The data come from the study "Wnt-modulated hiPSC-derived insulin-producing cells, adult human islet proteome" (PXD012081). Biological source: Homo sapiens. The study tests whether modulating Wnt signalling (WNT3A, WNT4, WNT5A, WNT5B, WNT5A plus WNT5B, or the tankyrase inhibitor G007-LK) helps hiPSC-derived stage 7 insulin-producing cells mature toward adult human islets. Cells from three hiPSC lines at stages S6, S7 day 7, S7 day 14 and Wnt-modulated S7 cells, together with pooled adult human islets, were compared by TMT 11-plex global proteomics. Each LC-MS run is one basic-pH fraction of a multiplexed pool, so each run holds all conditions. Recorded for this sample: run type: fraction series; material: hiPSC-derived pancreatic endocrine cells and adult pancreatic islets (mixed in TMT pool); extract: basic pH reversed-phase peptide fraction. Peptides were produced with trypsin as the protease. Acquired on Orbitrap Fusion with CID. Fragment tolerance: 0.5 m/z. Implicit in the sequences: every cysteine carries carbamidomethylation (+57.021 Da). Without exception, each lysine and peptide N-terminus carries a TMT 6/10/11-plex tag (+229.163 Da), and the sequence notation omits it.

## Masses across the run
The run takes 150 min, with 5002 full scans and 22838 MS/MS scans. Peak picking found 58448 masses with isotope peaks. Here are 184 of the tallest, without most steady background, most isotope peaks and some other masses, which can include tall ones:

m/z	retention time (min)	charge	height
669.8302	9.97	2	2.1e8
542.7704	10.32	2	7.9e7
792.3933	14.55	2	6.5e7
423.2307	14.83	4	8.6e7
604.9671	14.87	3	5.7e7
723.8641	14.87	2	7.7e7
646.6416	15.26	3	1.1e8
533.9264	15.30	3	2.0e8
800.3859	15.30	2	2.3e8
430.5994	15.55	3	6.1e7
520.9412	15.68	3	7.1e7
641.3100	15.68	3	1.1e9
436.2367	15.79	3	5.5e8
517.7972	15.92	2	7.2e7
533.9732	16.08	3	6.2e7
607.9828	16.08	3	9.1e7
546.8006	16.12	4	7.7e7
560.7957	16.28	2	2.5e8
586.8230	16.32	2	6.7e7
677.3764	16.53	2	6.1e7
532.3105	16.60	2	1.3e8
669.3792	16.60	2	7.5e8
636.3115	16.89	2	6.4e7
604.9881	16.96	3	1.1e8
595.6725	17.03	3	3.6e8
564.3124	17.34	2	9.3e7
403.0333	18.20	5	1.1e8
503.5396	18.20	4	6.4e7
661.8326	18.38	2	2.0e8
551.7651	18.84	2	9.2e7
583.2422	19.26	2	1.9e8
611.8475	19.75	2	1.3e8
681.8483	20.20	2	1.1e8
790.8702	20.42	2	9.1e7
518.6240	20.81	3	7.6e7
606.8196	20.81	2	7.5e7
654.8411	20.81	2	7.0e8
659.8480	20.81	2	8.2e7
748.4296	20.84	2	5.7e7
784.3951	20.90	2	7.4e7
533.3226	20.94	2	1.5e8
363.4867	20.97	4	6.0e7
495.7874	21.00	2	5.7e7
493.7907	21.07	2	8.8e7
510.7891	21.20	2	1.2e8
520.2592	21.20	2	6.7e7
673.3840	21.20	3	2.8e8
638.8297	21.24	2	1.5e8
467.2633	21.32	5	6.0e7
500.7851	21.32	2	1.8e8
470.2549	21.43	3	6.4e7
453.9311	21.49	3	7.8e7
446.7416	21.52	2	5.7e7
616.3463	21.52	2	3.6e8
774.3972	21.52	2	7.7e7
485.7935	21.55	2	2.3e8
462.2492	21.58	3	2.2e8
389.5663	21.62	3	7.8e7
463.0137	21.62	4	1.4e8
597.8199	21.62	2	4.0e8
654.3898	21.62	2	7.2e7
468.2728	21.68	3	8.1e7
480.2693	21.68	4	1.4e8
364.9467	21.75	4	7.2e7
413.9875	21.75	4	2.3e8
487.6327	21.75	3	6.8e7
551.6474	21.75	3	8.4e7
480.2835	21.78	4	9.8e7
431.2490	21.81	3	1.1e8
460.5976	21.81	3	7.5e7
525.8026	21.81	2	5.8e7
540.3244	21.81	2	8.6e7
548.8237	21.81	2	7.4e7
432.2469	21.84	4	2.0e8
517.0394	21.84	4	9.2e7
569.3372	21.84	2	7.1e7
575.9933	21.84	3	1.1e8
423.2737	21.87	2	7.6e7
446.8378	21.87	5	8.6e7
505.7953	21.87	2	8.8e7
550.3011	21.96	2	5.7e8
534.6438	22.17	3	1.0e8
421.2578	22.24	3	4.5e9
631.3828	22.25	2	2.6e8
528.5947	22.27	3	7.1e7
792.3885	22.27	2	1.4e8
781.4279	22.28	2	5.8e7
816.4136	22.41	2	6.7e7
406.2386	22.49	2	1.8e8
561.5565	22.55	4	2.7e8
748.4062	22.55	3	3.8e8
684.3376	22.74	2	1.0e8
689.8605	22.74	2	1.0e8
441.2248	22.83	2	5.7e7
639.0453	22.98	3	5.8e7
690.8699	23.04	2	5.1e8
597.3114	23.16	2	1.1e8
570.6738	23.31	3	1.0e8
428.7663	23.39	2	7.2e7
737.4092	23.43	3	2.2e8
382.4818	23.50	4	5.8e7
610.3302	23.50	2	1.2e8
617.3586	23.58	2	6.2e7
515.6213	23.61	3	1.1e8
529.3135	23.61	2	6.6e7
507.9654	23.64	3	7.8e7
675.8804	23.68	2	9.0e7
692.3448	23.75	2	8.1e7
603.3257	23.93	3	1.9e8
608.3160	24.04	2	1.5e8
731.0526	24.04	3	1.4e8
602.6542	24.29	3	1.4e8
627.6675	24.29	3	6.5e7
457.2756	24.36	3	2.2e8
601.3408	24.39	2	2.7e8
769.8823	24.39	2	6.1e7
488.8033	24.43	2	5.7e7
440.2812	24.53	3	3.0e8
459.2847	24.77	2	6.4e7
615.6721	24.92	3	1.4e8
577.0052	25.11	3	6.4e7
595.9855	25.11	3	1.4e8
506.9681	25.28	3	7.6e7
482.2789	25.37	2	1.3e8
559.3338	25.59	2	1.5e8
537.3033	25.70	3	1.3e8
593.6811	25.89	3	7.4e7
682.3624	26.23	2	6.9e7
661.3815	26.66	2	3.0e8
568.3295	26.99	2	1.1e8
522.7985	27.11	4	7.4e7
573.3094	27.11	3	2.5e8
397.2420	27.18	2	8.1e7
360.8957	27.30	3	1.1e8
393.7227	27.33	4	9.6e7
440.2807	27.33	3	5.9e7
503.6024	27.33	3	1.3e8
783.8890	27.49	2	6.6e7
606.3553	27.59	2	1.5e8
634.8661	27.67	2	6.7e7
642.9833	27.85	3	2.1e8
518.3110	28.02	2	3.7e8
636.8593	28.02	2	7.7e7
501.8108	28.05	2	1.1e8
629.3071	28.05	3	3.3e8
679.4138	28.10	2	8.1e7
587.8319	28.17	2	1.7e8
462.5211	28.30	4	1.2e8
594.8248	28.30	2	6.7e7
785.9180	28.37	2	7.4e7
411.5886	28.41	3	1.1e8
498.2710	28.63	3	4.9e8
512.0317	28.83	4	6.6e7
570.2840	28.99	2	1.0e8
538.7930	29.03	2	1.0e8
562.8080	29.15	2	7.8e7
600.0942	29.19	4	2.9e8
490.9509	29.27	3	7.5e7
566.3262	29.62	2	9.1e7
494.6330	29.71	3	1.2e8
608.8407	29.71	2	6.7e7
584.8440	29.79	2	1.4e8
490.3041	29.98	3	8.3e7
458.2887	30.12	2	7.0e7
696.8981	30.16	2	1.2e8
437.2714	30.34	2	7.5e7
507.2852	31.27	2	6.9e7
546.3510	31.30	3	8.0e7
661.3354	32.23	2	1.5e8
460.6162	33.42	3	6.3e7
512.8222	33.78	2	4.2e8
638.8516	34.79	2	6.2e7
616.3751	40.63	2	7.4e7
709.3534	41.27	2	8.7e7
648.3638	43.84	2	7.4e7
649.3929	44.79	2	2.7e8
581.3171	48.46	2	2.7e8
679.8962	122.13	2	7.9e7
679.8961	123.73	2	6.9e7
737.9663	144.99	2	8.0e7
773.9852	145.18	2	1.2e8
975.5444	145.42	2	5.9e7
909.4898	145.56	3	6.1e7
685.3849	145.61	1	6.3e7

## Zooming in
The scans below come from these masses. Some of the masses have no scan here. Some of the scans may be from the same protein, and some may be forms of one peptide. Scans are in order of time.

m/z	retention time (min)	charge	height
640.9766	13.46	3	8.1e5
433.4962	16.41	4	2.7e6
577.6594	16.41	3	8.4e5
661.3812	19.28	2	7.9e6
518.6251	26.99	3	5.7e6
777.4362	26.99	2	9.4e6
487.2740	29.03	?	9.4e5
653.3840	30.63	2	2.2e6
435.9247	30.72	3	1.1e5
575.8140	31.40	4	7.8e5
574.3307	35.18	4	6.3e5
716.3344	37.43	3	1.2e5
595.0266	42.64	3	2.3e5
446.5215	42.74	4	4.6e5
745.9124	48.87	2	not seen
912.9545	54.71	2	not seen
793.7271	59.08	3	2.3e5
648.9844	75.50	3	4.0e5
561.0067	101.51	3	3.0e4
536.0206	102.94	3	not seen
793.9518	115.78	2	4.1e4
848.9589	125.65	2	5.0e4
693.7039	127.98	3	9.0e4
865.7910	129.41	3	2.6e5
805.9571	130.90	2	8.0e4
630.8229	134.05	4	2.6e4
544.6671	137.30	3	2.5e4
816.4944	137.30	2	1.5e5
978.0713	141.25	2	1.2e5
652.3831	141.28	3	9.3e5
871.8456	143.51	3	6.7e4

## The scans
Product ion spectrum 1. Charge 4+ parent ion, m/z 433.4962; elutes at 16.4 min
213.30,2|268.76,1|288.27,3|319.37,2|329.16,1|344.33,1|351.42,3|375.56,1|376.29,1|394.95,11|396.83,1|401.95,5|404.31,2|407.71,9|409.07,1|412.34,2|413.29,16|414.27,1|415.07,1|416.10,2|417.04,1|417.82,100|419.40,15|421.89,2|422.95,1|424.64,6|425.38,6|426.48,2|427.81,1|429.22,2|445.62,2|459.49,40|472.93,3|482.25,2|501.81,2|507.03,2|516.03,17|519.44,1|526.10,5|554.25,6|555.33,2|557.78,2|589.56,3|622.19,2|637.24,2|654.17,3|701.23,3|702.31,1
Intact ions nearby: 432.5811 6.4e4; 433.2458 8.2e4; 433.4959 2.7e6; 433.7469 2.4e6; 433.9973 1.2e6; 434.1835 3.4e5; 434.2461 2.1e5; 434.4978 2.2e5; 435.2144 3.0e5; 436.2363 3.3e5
Best match: SNKEIM(+15.99)EHIR [almost certain, 99%]
From: Small ribosomal subunit protein mS25 (MRPS25, P82663)
Peak identities:
213.30  y3++
288.27  y2
351.42  y5++
394.95  b3++
407.71  y6++
413.29  b2-H2O
414.27  b2-H2O 13C
425.38  y3
426.48  y3 13C
459.49  b4++
516.03  b5++
554.25  y4
555.33  y4 13C
589.56  b6++
701.23  y5
702.31  y5 13C

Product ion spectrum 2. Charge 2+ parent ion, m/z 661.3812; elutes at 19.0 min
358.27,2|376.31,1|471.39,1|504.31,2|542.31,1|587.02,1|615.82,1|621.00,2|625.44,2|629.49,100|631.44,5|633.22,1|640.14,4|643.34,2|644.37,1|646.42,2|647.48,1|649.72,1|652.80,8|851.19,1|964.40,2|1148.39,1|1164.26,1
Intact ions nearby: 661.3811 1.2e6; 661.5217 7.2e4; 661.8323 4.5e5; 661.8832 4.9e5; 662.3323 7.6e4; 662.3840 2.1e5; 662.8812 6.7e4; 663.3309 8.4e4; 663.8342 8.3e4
Best match: QLAM(+15.99)EQK [highly likely, 90%]
From: Dachshund homolog 1 (DACH1, Q9UI36)
Peak identities:
504.31  y2

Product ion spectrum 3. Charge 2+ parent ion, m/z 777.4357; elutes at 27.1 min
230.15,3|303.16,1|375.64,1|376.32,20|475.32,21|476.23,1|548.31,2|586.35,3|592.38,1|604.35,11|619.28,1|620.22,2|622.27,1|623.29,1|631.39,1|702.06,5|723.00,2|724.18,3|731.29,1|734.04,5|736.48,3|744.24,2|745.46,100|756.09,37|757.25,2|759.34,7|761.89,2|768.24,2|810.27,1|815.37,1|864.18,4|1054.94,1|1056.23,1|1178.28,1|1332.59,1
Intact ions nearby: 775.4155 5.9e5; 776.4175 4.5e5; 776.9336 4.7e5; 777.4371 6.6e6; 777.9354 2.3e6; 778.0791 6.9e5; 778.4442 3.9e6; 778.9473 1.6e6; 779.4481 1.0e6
Best match: AGTATLAM(+15.99)SEK [highly likely, 90%]
From: VPS35 endosomal protein-sorting factor-like (VPS35L, Q7Z3J2)
Peak identities:
376.32  y1
548.31  y8++
768.24  prec-H2O++
815.37  b7

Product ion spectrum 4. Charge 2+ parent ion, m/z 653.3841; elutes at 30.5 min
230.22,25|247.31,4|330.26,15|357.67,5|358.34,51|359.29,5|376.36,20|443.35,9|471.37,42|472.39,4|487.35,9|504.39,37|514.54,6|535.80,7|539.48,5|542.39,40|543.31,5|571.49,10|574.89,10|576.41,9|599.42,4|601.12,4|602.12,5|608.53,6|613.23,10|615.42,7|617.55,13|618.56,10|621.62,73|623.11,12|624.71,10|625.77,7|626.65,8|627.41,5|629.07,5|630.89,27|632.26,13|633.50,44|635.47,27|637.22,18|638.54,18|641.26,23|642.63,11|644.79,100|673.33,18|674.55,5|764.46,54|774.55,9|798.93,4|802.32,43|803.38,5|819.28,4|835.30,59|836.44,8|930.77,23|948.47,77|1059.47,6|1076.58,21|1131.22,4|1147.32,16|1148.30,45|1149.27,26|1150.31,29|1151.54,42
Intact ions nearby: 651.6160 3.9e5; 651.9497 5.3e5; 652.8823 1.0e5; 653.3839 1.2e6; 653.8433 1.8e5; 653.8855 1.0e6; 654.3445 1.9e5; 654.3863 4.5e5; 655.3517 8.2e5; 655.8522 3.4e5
Best match: QLAMEQK [almost certain, 99%]
From: Dachshund homolog 1 (DACH1, Q9UI36)
Peak identities:
330.26  a1
358.34  b1
376.36  y1
443.35  a2
471.37  b2
472.39  b2 13C
487.35  y2-NH3
504.39  y2
514.54  a3
542.39  b3
543.31  b3 13C
615.42  y3-H2O
633.50  y3
644.79  prec-H2O++
673.33  b4
764.46  y4
802.32  b5
803.38  b5 13C
835.30  y5
836.44  y5 13C
930.77  b6 or y6-H2O
948.47  y6

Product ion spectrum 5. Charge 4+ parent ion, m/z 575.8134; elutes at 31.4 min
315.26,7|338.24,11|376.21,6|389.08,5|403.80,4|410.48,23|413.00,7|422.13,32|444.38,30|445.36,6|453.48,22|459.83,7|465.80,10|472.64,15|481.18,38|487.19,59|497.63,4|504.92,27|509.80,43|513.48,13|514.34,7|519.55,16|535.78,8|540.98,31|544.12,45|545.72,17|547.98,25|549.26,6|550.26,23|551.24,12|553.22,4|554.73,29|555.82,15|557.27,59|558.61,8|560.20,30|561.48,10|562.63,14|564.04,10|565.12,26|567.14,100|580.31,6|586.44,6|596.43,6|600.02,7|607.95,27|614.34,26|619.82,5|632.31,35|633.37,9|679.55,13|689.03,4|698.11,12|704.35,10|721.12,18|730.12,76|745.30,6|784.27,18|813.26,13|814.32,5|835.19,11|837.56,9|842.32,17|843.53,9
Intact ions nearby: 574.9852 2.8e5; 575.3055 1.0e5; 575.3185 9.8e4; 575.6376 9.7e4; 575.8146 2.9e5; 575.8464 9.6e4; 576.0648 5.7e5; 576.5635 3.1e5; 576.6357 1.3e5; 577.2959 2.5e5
Best match: M(+15.99)HIEKDETPLSTPTAR [almost certain, 99%]
From: Dachshund homolog 1 (DACH1, Q9UI36)
Peak identities:
422.13  y8++
444.38  y4
445.36  y4 13C
472.64  y9++
487.19  b8+++
557.27  b10+++ or b5++
632.31  y6
633.37  y6 13C
679.55  b7++
730.12  b8++
835.19  b10++
837.56  y13++
842.32  y8

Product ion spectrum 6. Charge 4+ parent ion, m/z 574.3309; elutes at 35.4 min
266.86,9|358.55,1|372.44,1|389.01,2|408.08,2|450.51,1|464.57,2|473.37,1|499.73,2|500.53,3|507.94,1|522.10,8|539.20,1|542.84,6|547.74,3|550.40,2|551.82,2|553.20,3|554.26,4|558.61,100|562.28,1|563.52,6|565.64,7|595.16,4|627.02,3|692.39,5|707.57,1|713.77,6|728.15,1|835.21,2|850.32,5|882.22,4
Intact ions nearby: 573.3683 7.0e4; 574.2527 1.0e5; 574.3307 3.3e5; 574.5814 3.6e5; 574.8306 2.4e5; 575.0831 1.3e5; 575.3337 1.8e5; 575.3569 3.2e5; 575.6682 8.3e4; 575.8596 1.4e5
Best match: KGVAIN(+0.98)M(+15.99)VTEEDKR [about even, 60%]
From: Eukaryotic initiation factor 4A-I (EIF4A1, P60842), if the peptide is right
Peak identities:
266.86  y2++
522.10  b6++
553.20  y7++
627.02  y8++
882.22  b12++

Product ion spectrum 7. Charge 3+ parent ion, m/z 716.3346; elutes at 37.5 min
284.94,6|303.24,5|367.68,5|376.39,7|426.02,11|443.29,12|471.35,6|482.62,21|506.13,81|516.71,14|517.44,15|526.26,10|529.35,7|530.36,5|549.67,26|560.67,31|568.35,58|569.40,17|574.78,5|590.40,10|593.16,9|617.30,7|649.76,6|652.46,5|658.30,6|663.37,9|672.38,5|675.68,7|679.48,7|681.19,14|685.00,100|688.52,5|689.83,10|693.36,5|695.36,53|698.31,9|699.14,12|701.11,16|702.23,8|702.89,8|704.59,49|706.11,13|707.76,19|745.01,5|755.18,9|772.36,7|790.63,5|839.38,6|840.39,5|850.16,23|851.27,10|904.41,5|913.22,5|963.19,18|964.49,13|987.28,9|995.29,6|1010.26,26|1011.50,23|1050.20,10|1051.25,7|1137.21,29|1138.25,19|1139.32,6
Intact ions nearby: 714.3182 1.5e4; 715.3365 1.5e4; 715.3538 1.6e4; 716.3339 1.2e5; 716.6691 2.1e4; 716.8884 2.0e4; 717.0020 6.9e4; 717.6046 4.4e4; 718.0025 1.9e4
Best match: EACMEISSPGCQPPAQR [almost certain, 99%]
From: Melanocyte protein PMEL (PMEL, P40967)
Peak identities:
506.13  y9++
549.67  y10++
560.67  b8-H2O++ or b8-NH3++
568.35  y5
569.40  y5 13C
593.16  y11++
850.16  b5
851.27  b5 13C
913.22  y8
963.19  b6
987.28  b16++
1010.26  y9
1050.20  b7
1051.25  b7 13C
1137.21  b8
1138.25  b8 13C

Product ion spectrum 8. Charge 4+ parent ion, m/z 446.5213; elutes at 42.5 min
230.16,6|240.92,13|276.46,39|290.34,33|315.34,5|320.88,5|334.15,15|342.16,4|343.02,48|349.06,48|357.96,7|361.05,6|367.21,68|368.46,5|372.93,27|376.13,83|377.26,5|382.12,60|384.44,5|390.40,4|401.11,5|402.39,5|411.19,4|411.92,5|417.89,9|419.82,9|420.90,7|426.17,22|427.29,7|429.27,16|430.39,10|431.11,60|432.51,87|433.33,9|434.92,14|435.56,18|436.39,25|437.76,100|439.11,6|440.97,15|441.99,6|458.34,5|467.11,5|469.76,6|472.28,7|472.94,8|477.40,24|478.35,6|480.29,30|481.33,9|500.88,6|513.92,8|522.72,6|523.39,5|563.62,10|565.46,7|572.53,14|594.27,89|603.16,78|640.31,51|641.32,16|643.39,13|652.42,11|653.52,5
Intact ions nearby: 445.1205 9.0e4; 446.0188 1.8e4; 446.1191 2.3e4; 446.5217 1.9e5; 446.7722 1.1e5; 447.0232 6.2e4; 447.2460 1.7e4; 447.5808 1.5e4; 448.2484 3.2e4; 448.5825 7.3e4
Best match: HLVGGLHTVYTK [almost certain, 98%]
From: Dachshund homolog 1 (DACH1, Q9UI36) (or a close relative)
Peak identities:
240.92  b2++
290.34  b3++
349.06  b8+++
367.21  b1
376.13  y1
377.26  y1 13C
382.12  b9+++
435.56  y10+++
436.39  b10+++
477.40  y2
478.35  y2 13C
480.29  b2
481.33  b2 13C
572.53  b9++
603.16  y9++
640.31  y3
641.32  y3 13C
652.42  y10++

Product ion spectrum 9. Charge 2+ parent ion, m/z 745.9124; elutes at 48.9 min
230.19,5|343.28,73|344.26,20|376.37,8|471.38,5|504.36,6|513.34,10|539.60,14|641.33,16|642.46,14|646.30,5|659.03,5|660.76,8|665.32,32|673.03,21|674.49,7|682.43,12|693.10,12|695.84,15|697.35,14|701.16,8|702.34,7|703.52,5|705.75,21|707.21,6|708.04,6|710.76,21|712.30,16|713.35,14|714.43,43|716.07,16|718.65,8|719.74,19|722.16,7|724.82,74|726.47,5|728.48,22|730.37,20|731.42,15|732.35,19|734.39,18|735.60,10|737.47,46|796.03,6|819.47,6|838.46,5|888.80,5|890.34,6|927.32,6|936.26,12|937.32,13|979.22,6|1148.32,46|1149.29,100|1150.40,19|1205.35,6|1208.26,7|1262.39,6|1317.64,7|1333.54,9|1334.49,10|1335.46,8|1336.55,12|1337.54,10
Best match: not identified

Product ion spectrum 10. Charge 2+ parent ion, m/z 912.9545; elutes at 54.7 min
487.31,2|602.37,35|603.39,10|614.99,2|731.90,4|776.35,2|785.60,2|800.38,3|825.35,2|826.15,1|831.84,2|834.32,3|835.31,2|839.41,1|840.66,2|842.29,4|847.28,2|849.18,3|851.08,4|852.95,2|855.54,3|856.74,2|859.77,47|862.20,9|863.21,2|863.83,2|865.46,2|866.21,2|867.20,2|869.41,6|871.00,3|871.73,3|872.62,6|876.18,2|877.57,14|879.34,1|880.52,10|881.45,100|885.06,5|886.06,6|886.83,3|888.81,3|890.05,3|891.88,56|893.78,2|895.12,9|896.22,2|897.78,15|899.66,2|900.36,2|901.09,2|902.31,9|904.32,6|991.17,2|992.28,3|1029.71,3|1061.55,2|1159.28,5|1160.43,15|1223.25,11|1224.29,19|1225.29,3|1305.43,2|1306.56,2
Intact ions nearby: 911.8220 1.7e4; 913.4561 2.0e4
Best match: GSLDPYEGQEVM(+15.99)VR [highly likely, 90%]
From: Platelet-activating factor acetylhydrolase 2, cytoplasmic (PAFAH2, Q99487)
Peak identities:
602.37  b4
603.39  b4 13C
862.20  b6
863.21  b6 13C
991.17  b7
1159.28  b9-NH3
1223.25  y10
1305.43  b10

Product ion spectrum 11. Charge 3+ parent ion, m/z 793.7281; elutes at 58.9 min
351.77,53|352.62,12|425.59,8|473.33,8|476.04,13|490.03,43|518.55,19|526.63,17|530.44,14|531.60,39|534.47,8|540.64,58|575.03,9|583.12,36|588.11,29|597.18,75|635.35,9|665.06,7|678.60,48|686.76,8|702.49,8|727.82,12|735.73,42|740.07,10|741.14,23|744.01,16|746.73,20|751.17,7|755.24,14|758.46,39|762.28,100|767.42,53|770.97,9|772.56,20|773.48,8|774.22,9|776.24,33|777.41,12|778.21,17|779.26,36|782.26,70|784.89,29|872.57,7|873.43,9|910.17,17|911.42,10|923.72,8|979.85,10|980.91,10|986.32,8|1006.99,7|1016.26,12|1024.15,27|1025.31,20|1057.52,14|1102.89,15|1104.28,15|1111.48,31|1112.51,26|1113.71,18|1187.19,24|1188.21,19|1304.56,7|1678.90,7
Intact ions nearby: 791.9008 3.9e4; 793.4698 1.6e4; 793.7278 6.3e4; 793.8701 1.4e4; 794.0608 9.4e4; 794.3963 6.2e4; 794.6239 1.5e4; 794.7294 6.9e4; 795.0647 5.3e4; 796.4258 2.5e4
Best match: KDFETLYNDCTNASSR [almost certain, 99%]
From: Dachshund homolog 1 (DACH1, Q9UI36)
Peak identities:
351.77  b2++
425.59  b3++
490.03  b4++
534.47  y5
540.64  b5++
597.18  b6++
635.35  y6
678.60  b7++
702.49  b2
735.73  b8++
778.21  y7-NH3
873.43  b10++
910.17  y8
923.72  b11++
1006.99  b13-H2O++
1016.26  b13++
1102.89  b15++

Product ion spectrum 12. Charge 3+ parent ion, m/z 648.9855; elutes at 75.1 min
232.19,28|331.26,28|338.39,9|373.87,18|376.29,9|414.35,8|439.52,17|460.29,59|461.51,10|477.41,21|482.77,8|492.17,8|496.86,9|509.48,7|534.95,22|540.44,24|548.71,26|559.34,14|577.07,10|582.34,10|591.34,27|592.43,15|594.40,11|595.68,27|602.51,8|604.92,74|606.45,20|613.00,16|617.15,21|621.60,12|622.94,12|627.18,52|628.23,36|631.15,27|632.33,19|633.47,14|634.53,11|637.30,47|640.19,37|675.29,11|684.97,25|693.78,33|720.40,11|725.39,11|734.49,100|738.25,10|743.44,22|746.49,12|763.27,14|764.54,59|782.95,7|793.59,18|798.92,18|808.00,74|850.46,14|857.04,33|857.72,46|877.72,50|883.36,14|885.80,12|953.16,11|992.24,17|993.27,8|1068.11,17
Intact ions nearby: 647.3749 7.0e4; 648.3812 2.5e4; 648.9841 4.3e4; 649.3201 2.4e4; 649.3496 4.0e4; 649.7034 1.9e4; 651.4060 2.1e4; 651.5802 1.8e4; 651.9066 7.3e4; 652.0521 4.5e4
Best match: FTQSALDCM(+15.99)SVEVGR [almost certain, 99%]
From: Dynactin subunit 1 (DCTN1, Q14203)
Peak identities:
232.19  y2
331.26  y3
460.29  y4
477.41  y8++
496.86  b7++
534.95  y9++
559.34  y5
577.07  b8++
591.34  y10++
606.45  b3
627.18  y11++
684.97  b10-H2O++
693.78  b10++
734.49  y13++
743.44  b11++
746.49  b5-H2O
764.54  b5
793.59  y7
798.92  b12-H2O++
808.00  b12++
857.72  b13++
877.72  b6

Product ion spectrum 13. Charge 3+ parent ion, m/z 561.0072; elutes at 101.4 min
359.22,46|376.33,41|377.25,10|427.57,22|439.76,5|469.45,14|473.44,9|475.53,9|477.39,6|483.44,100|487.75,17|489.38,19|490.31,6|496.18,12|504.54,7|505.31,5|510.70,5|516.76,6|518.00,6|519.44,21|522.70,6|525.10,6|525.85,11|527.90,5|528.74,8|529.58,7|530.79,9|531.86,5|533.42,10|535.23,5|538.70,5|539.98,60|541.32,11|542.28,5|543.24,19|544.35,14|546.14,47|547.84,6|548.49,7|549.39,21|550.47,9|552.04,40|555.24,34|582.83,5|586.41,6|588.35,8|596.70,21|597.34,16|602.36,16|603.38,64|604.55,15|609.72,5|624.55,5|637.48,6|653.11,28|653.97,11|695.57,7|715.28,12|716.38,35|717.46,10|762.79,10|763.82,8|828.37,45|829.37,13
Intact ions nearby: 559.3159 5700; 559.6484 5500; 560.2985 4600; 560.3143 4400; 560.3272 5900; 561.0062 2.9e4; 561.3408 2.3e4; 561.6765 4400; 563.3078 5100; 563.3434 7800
Best match: NEEILHLNLK [almost certain, 99%]
From: Pericentrin (PCNT, O95613)
Peak identities:
376.33  y1
377.25  y1 13C
427.57  y5++
473.44  b2
483.44  b6++
489.38  y2
490.31  y2 13C
539.98  b7++
555.24  prec-H2O+++
586.41  y3-NH3
602.36  b3
603.38  y3
604.55  y3 13C
715.28  b4
716.38  y4
717.46  y4 13C
828.37  b5
829.37  b5 13C

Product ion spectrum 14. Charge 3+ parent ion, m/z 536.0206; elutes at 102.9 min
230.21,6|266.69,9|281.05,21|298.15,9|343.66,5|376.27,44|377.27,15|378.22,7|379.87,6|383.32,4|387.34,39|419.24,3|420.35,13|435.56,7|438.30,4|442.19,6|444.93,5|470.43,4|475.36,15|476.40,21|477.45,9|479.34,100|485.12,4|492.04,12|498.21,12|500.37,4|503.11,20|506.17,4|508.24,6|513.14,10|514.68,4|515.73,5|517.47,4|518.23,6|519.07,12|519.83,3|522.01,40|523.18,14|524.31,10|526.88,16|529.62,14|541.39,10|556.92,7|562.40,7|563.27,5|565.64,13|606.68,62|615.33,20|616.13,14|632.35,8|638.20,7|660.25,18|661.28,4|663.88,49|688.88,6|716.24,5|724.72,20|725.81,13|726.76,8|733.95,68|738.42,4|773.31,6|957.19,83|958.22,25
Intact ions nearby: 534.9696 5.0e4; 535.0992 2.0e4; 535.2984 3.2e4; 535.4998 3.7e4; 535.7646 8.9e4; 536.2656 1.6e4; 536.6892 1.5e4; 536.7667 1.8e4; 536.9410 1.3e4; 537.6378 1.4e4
Best match: IVVPPLPEKR [more likely than not, 65%] / ILRNM(+15.99)KK [less likely, 5%]
Another sequence also explains some of the peaks.
From: Sorting nexin-4 (SNX4, O95219), if the peptide is right
Peak identities for the leading candidate:
266.69  y2++
379.87  y4++
442.19  b2
541.39  b3
632.35  y9++

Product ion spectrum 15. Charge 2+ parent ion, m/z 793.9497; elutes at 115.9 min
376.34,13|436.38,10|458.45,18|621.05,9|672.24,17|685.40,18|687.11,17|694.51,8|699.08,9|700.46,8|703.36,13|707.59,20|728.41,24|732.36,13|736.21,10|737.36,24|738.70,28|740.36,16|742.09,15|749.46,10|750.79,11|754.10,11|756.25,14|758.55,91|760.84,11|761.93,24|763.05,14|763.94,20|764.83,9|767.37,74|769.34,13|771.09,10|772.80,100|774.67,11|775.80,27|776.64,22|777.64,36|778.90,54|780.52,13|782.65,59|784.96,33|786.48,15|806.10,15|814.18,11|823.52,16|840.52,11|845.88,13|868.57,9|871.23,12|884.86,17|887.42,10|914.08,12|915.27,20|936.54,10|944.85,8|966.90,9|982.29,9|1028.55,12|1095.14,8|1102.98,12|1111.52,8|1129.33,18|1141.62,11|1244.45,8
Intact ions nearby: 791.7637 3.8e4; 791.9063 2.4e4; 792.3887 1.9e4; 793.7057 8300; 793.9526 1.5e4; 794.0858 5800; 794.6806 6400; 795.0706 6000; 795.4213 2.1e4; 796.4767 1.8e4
Best match: LDSQLEILSPSR [highly likely, 90%]
From: FAST kinase domain-containing protein 1, mitochondrial (FASTKD1, Q53R41)
Peak identities:
672.24  y6
769.34  b5-NH3
784.96  prec-H2O++
786.48  b5
915.27  b6
1028.55  b7
1129.33  y10
1141.62  b8
1244.45  y11

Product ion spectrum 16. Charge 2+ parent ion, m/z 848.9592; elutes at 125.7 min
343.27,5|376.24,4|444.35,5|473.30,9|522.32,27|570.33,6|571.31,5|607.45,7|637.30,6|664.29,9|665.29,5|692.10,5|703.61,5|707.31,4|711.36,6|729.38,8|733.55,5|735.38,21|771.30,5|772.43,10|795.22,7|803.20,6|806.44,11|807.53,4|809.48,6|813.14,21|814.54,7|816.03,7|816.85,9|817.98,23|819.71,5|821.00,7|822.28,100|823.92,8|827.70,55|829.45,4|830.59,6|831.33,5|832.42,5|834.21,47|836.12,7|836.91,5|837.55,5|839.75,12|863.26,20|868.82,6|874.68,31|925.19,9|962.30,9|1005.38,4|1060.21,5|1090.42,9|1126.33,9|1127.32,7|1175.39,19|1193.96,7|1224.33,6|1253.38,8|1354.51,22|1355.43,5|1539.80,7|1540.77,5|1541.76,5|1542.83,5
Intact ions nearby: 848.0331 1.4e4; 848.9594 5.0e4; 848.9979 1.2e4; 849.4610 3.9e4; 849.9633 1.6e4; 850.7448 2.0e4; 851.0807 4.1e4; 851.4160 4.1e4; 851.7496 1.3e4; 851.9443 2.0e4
Best match: ITYQVPEDFISR [almost certain, 99%]
From: GATOR1 complex protein NPRL2 (NPRL2, Q8WTW4)
Peak identities:
343.27  b1
522.32  y4
637.30  y5
707.31  a4
735.38  b4
806.44  a5
834.21  b5
839.75  prec-H2O++
863.26  y7
962.30  y8
1090.42  y9
1175.39  b8
1253.38  y10
1354.51  y11
1355.43  y11 13C

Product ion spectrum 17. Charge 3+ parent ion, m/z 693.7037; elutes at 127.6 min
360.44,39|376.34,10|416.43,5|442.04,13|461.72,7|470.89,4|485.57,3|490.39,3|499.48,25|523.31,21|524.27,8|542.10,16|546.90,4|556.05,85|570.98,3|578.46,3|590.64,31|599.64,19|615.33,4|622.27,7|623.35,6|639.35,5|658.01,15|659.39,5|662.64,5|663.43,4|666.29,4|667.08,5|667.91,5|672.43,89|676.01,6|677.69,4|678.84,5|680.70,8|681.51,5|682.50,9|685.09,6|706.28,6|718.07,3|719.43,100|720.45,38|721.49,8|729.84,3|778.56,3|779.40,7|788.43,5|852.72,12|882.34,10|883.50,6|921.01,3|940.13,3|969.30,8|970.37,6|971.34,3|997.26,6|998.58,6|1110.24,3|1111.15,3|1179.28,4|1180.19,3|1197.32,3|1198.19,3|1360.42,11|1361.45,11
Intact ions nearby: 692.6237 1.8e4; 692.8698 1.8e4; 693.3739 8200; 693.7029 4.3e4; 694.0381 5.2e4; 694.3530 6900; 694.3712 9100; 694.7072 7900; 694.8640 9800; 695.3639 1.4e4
Best match: SGGFQSM(+15.99)GLSYPVFK [almost certain, 99%]
From: ATP-dependent RNA helicase DDX54 (DDX54, Q8TDD1)
Peak identities:
360.44  y4++
376.34  y1
442.04  y5++
499.48  b8++
523.31  y2
524.27  y2 13C
542.10  y7++
556.05  b9++
590.64  b10-H2O++
599.64  b10++
622.27  y3
680.70  b11++
706.28  b5
719.43  y4
720.45  y4 13C
852.72  b14++
882.34  y5
883.50  y5 13C
969.30  y6
970.37  y6 13C
997.26  b8
1197.32  b10
1198.19  b10 13C
1360.42  b11
1361.45  b11 13C

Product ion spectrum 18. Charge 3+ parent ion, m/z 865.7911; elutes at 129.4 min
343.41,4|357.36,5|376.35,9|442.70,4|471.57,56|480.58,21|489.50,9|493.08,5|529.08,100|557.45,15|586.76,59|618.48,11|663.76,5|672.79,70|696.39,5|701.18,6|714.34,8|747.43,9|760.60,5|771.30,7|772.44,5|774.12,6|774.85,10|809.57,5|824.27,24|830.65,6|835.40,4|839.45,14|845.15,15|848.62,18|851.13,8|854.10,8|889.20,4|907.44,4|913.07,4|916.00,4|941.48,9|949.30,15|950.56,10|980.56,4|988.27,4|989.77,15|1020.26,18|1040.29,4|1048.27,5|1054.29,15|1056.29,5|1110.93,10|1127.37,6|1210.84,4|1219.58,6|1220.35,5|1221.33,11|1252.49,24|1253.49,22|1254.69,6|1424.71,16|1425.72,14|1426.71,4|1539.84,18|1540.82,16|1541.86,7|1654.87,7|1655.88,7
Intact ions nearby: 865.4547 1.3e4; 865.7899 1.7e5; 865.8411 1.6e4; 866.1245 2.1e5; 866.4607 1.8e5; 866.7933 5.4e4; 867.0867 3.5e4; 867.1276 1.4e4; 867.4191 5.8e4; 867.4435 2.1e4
Best match: IVDRIDN(+0.98)DGDGFVTTEELK [almost certain, 98%]
From: Reticulocalbin-1 (RCN1, Q15293)
Peak identities:
343.41  b1
357.36  b4++
376.35  y1
471.57  b6++
489.50  y2
529.08  b7++
557.45  b3
586.76  b8++
618.48  y3
672.79  b10++
696.39  b4-NH3
701.18  b11++
747.43  y4
774.85  b12++
809.57  b5-NH3
824.27  b13++
830.65  y5-H2O
848.62  y5
916.00  b15-H2O++
941.48  b6
949.30  y6
980.56  b16-H2O++
989.77  b16++
1020.26  y16++
1054.29  b17++
1110.93  b18++
1127.37  y18++
1424.71  y11
1425.72  y11 13C
1539.84  y12
1540.82  y12 13C
1654.87  y13
1655.88  y13 13C

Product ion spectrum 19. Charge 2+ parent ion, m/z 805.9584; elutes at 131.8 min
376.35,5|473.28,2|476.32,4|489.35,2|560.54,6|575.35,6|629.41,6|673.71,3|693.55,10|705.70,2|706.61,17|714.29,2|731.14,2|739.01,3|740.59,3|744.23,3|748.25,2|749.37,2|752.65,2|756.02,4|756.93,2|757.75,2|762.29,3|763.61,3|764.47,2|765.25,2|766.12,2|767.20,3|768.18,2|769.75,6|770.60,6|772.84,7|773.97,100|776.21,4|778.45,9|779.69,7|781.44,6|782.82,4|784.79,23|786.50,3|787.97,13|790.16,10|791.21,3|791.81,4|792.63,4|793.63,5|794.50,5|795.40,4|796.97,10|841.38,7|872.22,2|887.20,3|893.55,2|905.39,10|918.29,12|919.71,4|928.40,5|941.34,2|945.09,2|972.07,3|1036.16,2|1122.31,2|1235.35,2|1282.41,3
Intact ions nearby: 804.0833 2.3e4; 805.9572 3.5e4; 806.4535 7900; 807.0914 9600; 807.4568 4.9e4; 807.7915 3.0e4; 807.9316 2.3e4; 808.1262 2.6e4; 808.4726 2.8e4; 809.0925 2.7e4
Best match: VFVMPN(+0.98)GM(+15.99)LK [almost certain, 98%]
From: Proteasome activator complex subunit 3 (PSME3, P61289)
Peak identities:
376.35  y1
476.32  b2
489.35  y2
575.35  b3
693.55  y4
706.61  b4
796.97  prec-H2O++
905.39  y6
918.29  b6

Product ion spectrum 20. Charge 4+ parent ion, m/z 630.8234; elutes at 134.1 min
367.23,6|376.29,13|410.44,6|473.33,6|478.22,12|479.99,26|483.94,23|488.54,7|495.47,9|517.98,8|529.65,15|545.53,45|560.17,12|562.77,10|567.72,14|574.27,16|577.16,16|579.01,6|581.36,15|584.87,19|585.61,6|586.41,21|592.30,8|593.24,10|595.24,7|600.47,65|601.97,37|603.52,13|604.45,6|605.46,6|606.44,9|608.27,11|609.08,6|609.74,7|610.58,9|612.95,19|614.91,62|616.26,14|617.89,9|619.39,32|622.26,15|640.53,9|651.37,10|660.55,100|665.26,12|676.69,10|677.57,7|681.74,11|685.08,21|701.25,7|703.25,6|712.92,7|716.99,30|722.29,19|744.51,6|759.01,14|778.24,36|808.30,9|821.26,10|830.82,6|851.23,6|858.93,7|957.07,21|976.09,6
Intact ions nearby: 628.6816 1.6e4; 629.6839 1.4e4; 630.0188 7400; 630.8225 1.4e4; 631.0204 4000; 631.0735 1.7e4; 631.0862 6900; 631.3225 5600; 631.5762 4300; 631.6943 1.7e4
Best match: HQLGGPM(+15.99)WAEPIHDLDFVGR [almost certain, 99%]
From: tRNA (guanine(26)-N(2))-dimethyltransferase (TRMT1, Q9NXH9)
Peak identities:
367.23  b1
410.44  b6++
478.22  y4
479.99  y8++
483.94  b7++
495.47  b2
584.87  y10++
593.24  y5
600.47  y15+++
608.27  b3
609.08  b3 13C
619.39  y16+++
665.26  b4
685.08  y12++
722.29  b5
778.24  y13++
821.26  y7
957.07  y17++

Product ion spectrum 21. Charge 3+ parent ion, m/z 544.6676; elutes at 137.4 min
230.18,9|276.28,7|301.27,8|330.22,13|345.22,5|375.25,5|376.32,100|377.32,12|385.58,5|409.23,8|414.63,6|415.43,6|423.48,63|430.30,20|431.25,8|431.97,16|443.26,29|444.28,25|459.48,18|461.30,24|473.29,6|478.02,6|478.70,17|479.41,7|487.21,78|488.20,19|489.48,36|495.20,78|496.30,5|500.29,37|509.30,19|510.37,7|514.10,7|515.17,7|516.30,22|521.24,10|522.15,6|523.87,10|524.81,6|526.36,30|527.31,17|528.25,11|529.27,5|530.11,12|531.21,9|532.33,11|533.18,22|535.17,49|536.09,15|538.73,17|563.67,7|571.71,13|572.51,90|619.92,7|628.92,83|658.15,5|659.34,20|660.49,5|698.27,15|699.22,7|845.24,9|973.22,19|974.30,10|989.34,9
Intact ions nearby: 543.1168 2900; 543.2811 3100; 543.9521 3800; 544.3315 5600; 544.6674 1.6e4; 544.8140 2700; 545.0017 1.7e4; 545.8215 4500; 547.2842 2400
Best match: SIGPNFQLGLK [almost certain, 99%]
From: Calponin-3 (CNN3, Q15417)
Peak identities:
330.22  y4++
376.32  y1
377.32  y1 13C
423.48  b6++
430.30  b2
431.25  b2 13C
487.21  b3 or b7++
489.48  y2
538.73  prec-H2O+++
572.51  b9++
619.92  b10-H2O++
628.92  b10++
659.34  y4
660.49  y4 13C
698.27  b5
699.22  b5 13C
845.24  b6

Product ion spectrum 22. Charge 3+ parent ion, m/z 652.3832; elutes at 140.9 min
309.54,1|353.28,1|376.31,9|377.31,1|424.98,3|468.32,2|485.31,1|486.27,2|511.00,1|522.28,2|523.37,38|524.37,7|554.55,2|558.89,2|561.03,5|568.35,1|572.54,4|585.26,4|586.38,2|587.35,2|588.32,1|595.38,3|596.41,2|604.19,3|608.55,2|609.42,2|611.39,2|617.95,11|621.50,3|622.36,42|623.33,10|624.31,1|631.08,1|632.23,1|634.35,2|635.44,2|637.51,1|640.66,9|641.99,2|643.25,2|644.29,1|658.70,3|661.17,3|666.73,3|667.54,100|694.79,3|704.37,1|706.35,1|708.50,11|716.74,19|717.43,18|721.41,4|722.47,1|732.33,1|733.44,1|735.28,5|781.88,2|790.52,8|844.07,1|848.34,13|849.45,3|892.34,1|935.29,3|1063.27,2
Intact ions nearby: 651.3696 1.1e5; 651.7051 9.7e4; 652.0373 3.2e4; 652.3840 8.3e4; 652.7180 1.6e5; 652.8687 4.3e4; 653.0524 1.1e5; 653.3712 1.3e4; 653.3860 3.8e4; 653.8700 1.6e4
Best match: TLQYLSQGNVVFK [almost certain, 99%]
From: Small ribosomal subunit protein mS25 (MRPS25, P82663)
Peak identities:
376.31  y1
377.31  y1 13C
523.37  y2
524.37  y2 13C
561.03  b8++
617.95  b9++
622.36  y3
623.33  y3 13C
667.54  b10++
716.74  b11++
721.41  y4
722.47  y4 13C
735.28  b4
790.52  b12++
848.34  b5
849.45  b5 13C

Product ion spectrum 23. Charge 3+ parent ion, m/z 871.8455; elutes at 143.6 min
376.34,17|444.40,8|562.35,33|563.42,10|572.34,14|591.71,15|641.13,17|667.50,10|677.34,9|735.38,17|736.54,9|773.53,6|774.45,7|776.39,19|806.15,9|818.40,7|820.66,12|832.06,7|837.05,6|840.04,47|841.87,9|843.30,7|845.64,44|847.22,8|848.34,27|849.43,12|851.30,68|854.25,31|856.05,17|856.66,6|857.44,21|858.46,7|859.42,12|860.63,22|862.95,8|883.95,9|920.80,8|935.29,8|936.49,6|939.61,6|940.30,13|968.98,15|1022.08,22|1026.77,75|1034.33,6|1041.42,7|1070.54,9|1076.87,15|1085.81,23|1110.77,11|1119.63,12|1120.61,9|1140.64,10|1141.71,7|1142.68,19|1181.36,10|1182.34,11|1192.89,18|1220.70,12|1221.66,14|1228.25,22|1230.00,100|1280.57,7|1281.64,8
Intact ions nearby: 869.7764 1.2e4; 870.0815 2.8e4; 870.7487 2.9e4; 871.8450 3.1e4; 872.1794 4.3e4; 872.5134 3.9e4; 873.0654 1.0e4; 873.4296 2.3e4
Relative to scan 22, the neutral mass is about 658.39 Da heavier. Shared peaks include scan 22's b4, b5, b10++ and y1. Shifted by that mass, divided by the ion's charge: scan 22's b12++ to 1119.63 (b16++ here).
Best match: TLQYLSQGNVVFKDSVK [almost certain, 99%]
From: Small ribosomal subunit protein mS25 (MRPS25, P82663)
Peak identities:
376.34  y1
444.40  b2
562.35  y3
563.42  y3 13C
572.34  b3
641.13  y7++
667.50  b10++
677.34  y4
735.38  b4
736.54  b4 13C
776.39  y10++
840.04  y11++
848.34  b5
849.43  b5 13C
883.95  y12++
940.30  y13++
968.98  b13++
1022.08  y14++
1026.77  b14++
1070.54  b15++
1085.81  y15++
1110.77  b16-H2O++
1119.63  b16++

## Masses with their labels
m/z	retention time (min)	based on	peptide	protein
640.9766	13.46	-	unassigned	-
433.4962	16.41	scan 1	SNKEIM(+15.99)EHIR	MRPS25
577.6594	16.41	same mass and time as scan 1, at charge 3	SNKEIM(+15.99)EHIR	MRPS25
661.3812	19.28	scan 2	QLAM(+15.99)EQK	DACH1
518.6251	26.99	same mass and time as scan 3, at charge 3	AGTATLAM(+15.99)SEK	VPS35L
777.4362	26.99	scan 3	AGTATLAM(+15.99)SEK	VPS35L
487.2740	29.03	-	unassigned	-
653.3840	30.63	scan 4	QLAMEQK	DACH1
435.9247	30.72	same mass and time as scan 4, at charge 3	QLAMEQK	DACH1
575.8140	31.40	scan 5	M(+15.99)HIEKDETPLSTPTAR	DACH1
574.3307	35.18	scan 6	KGVAIN(+0.98)M(+15.99)VTEEDKR (uncertain)	EIF4A1, if the peptide is right
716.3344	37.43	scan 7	EACMEISSPGCQPPAQR	PMEL
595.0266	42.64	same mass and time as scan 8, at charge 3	HLVGGLHTVYTK	DACH1 (or a close relative)
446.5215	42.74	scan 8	HLVGGLHTVYTK	DACH1 (or a close relative)
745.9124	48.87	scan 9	unassigned	-
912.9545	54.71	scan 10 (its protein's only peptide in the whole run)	GSLDPYEGQEVM(+15.99)VR	PAFAH2 (rests on one peptide)
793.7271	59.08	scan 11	KDFETLYNDCTNASSR	DACH1
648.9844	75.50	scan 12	FTQSALDCM(+15.99)SVEVGR	DCTN1
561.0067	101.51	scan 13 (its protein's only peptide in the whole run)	NEEILHLNLK	PCNT (rests on one peptide)
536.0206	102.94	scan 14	IVVPPLPEKR (uncertain)	SNX4, if the peptide is right
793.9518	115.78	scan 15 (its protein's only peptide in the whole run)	LDSQLEILSPSR	FASTKD1 (rests on one peptide)
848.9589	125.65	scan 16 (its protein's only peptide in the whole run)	ITYQVPEDFISR	NPRL2 (rests on one peptide)
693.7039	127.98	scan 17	SGGFQSM(+15.99)GLSYPVFK	DDX54
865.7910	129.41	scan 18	IVDRIDN(+0.98)DGDGFVTTEELK	RCN1
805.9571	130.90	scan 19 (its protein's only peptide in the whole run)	VFVMPN(+0.98)GM(+15.99)LK	PSME3 (rests on one peptide)
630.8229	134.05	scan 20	HQLGGPM(+15.99)WAEPIHDLDFVGR	TRMT1
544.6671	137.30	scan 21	SIGPNFQLGLK	CNN3
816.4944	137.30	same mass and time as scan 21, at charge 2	SIGPNFQLGLK	CNN3
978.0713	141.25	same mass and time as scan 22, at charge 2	TLQYLSQGNVVFK	MRPS25
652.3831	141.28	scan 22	TLQYLSQGNVVFK	MRPS25
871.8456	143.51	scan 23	TLQYLSQGNVVFKDSVK	MRPS25

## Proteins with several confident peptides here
- Scans 1, 22 and 23: 3 peptides of Small ribosomal subunit protein mS25 (MRPS25, P82663). These scans cover residues 12-28 and 94-103 of its 173 residues.
- Scans 2, 4, 5, 8 and 11: 4 peptides of Dachshund homolog 1 (DACH1, Q9UI36). These scans cover residues 221-232, 270-285, 571-586 and 667-673 of its 758 residues. 1 of the peptides could also come from a close relative.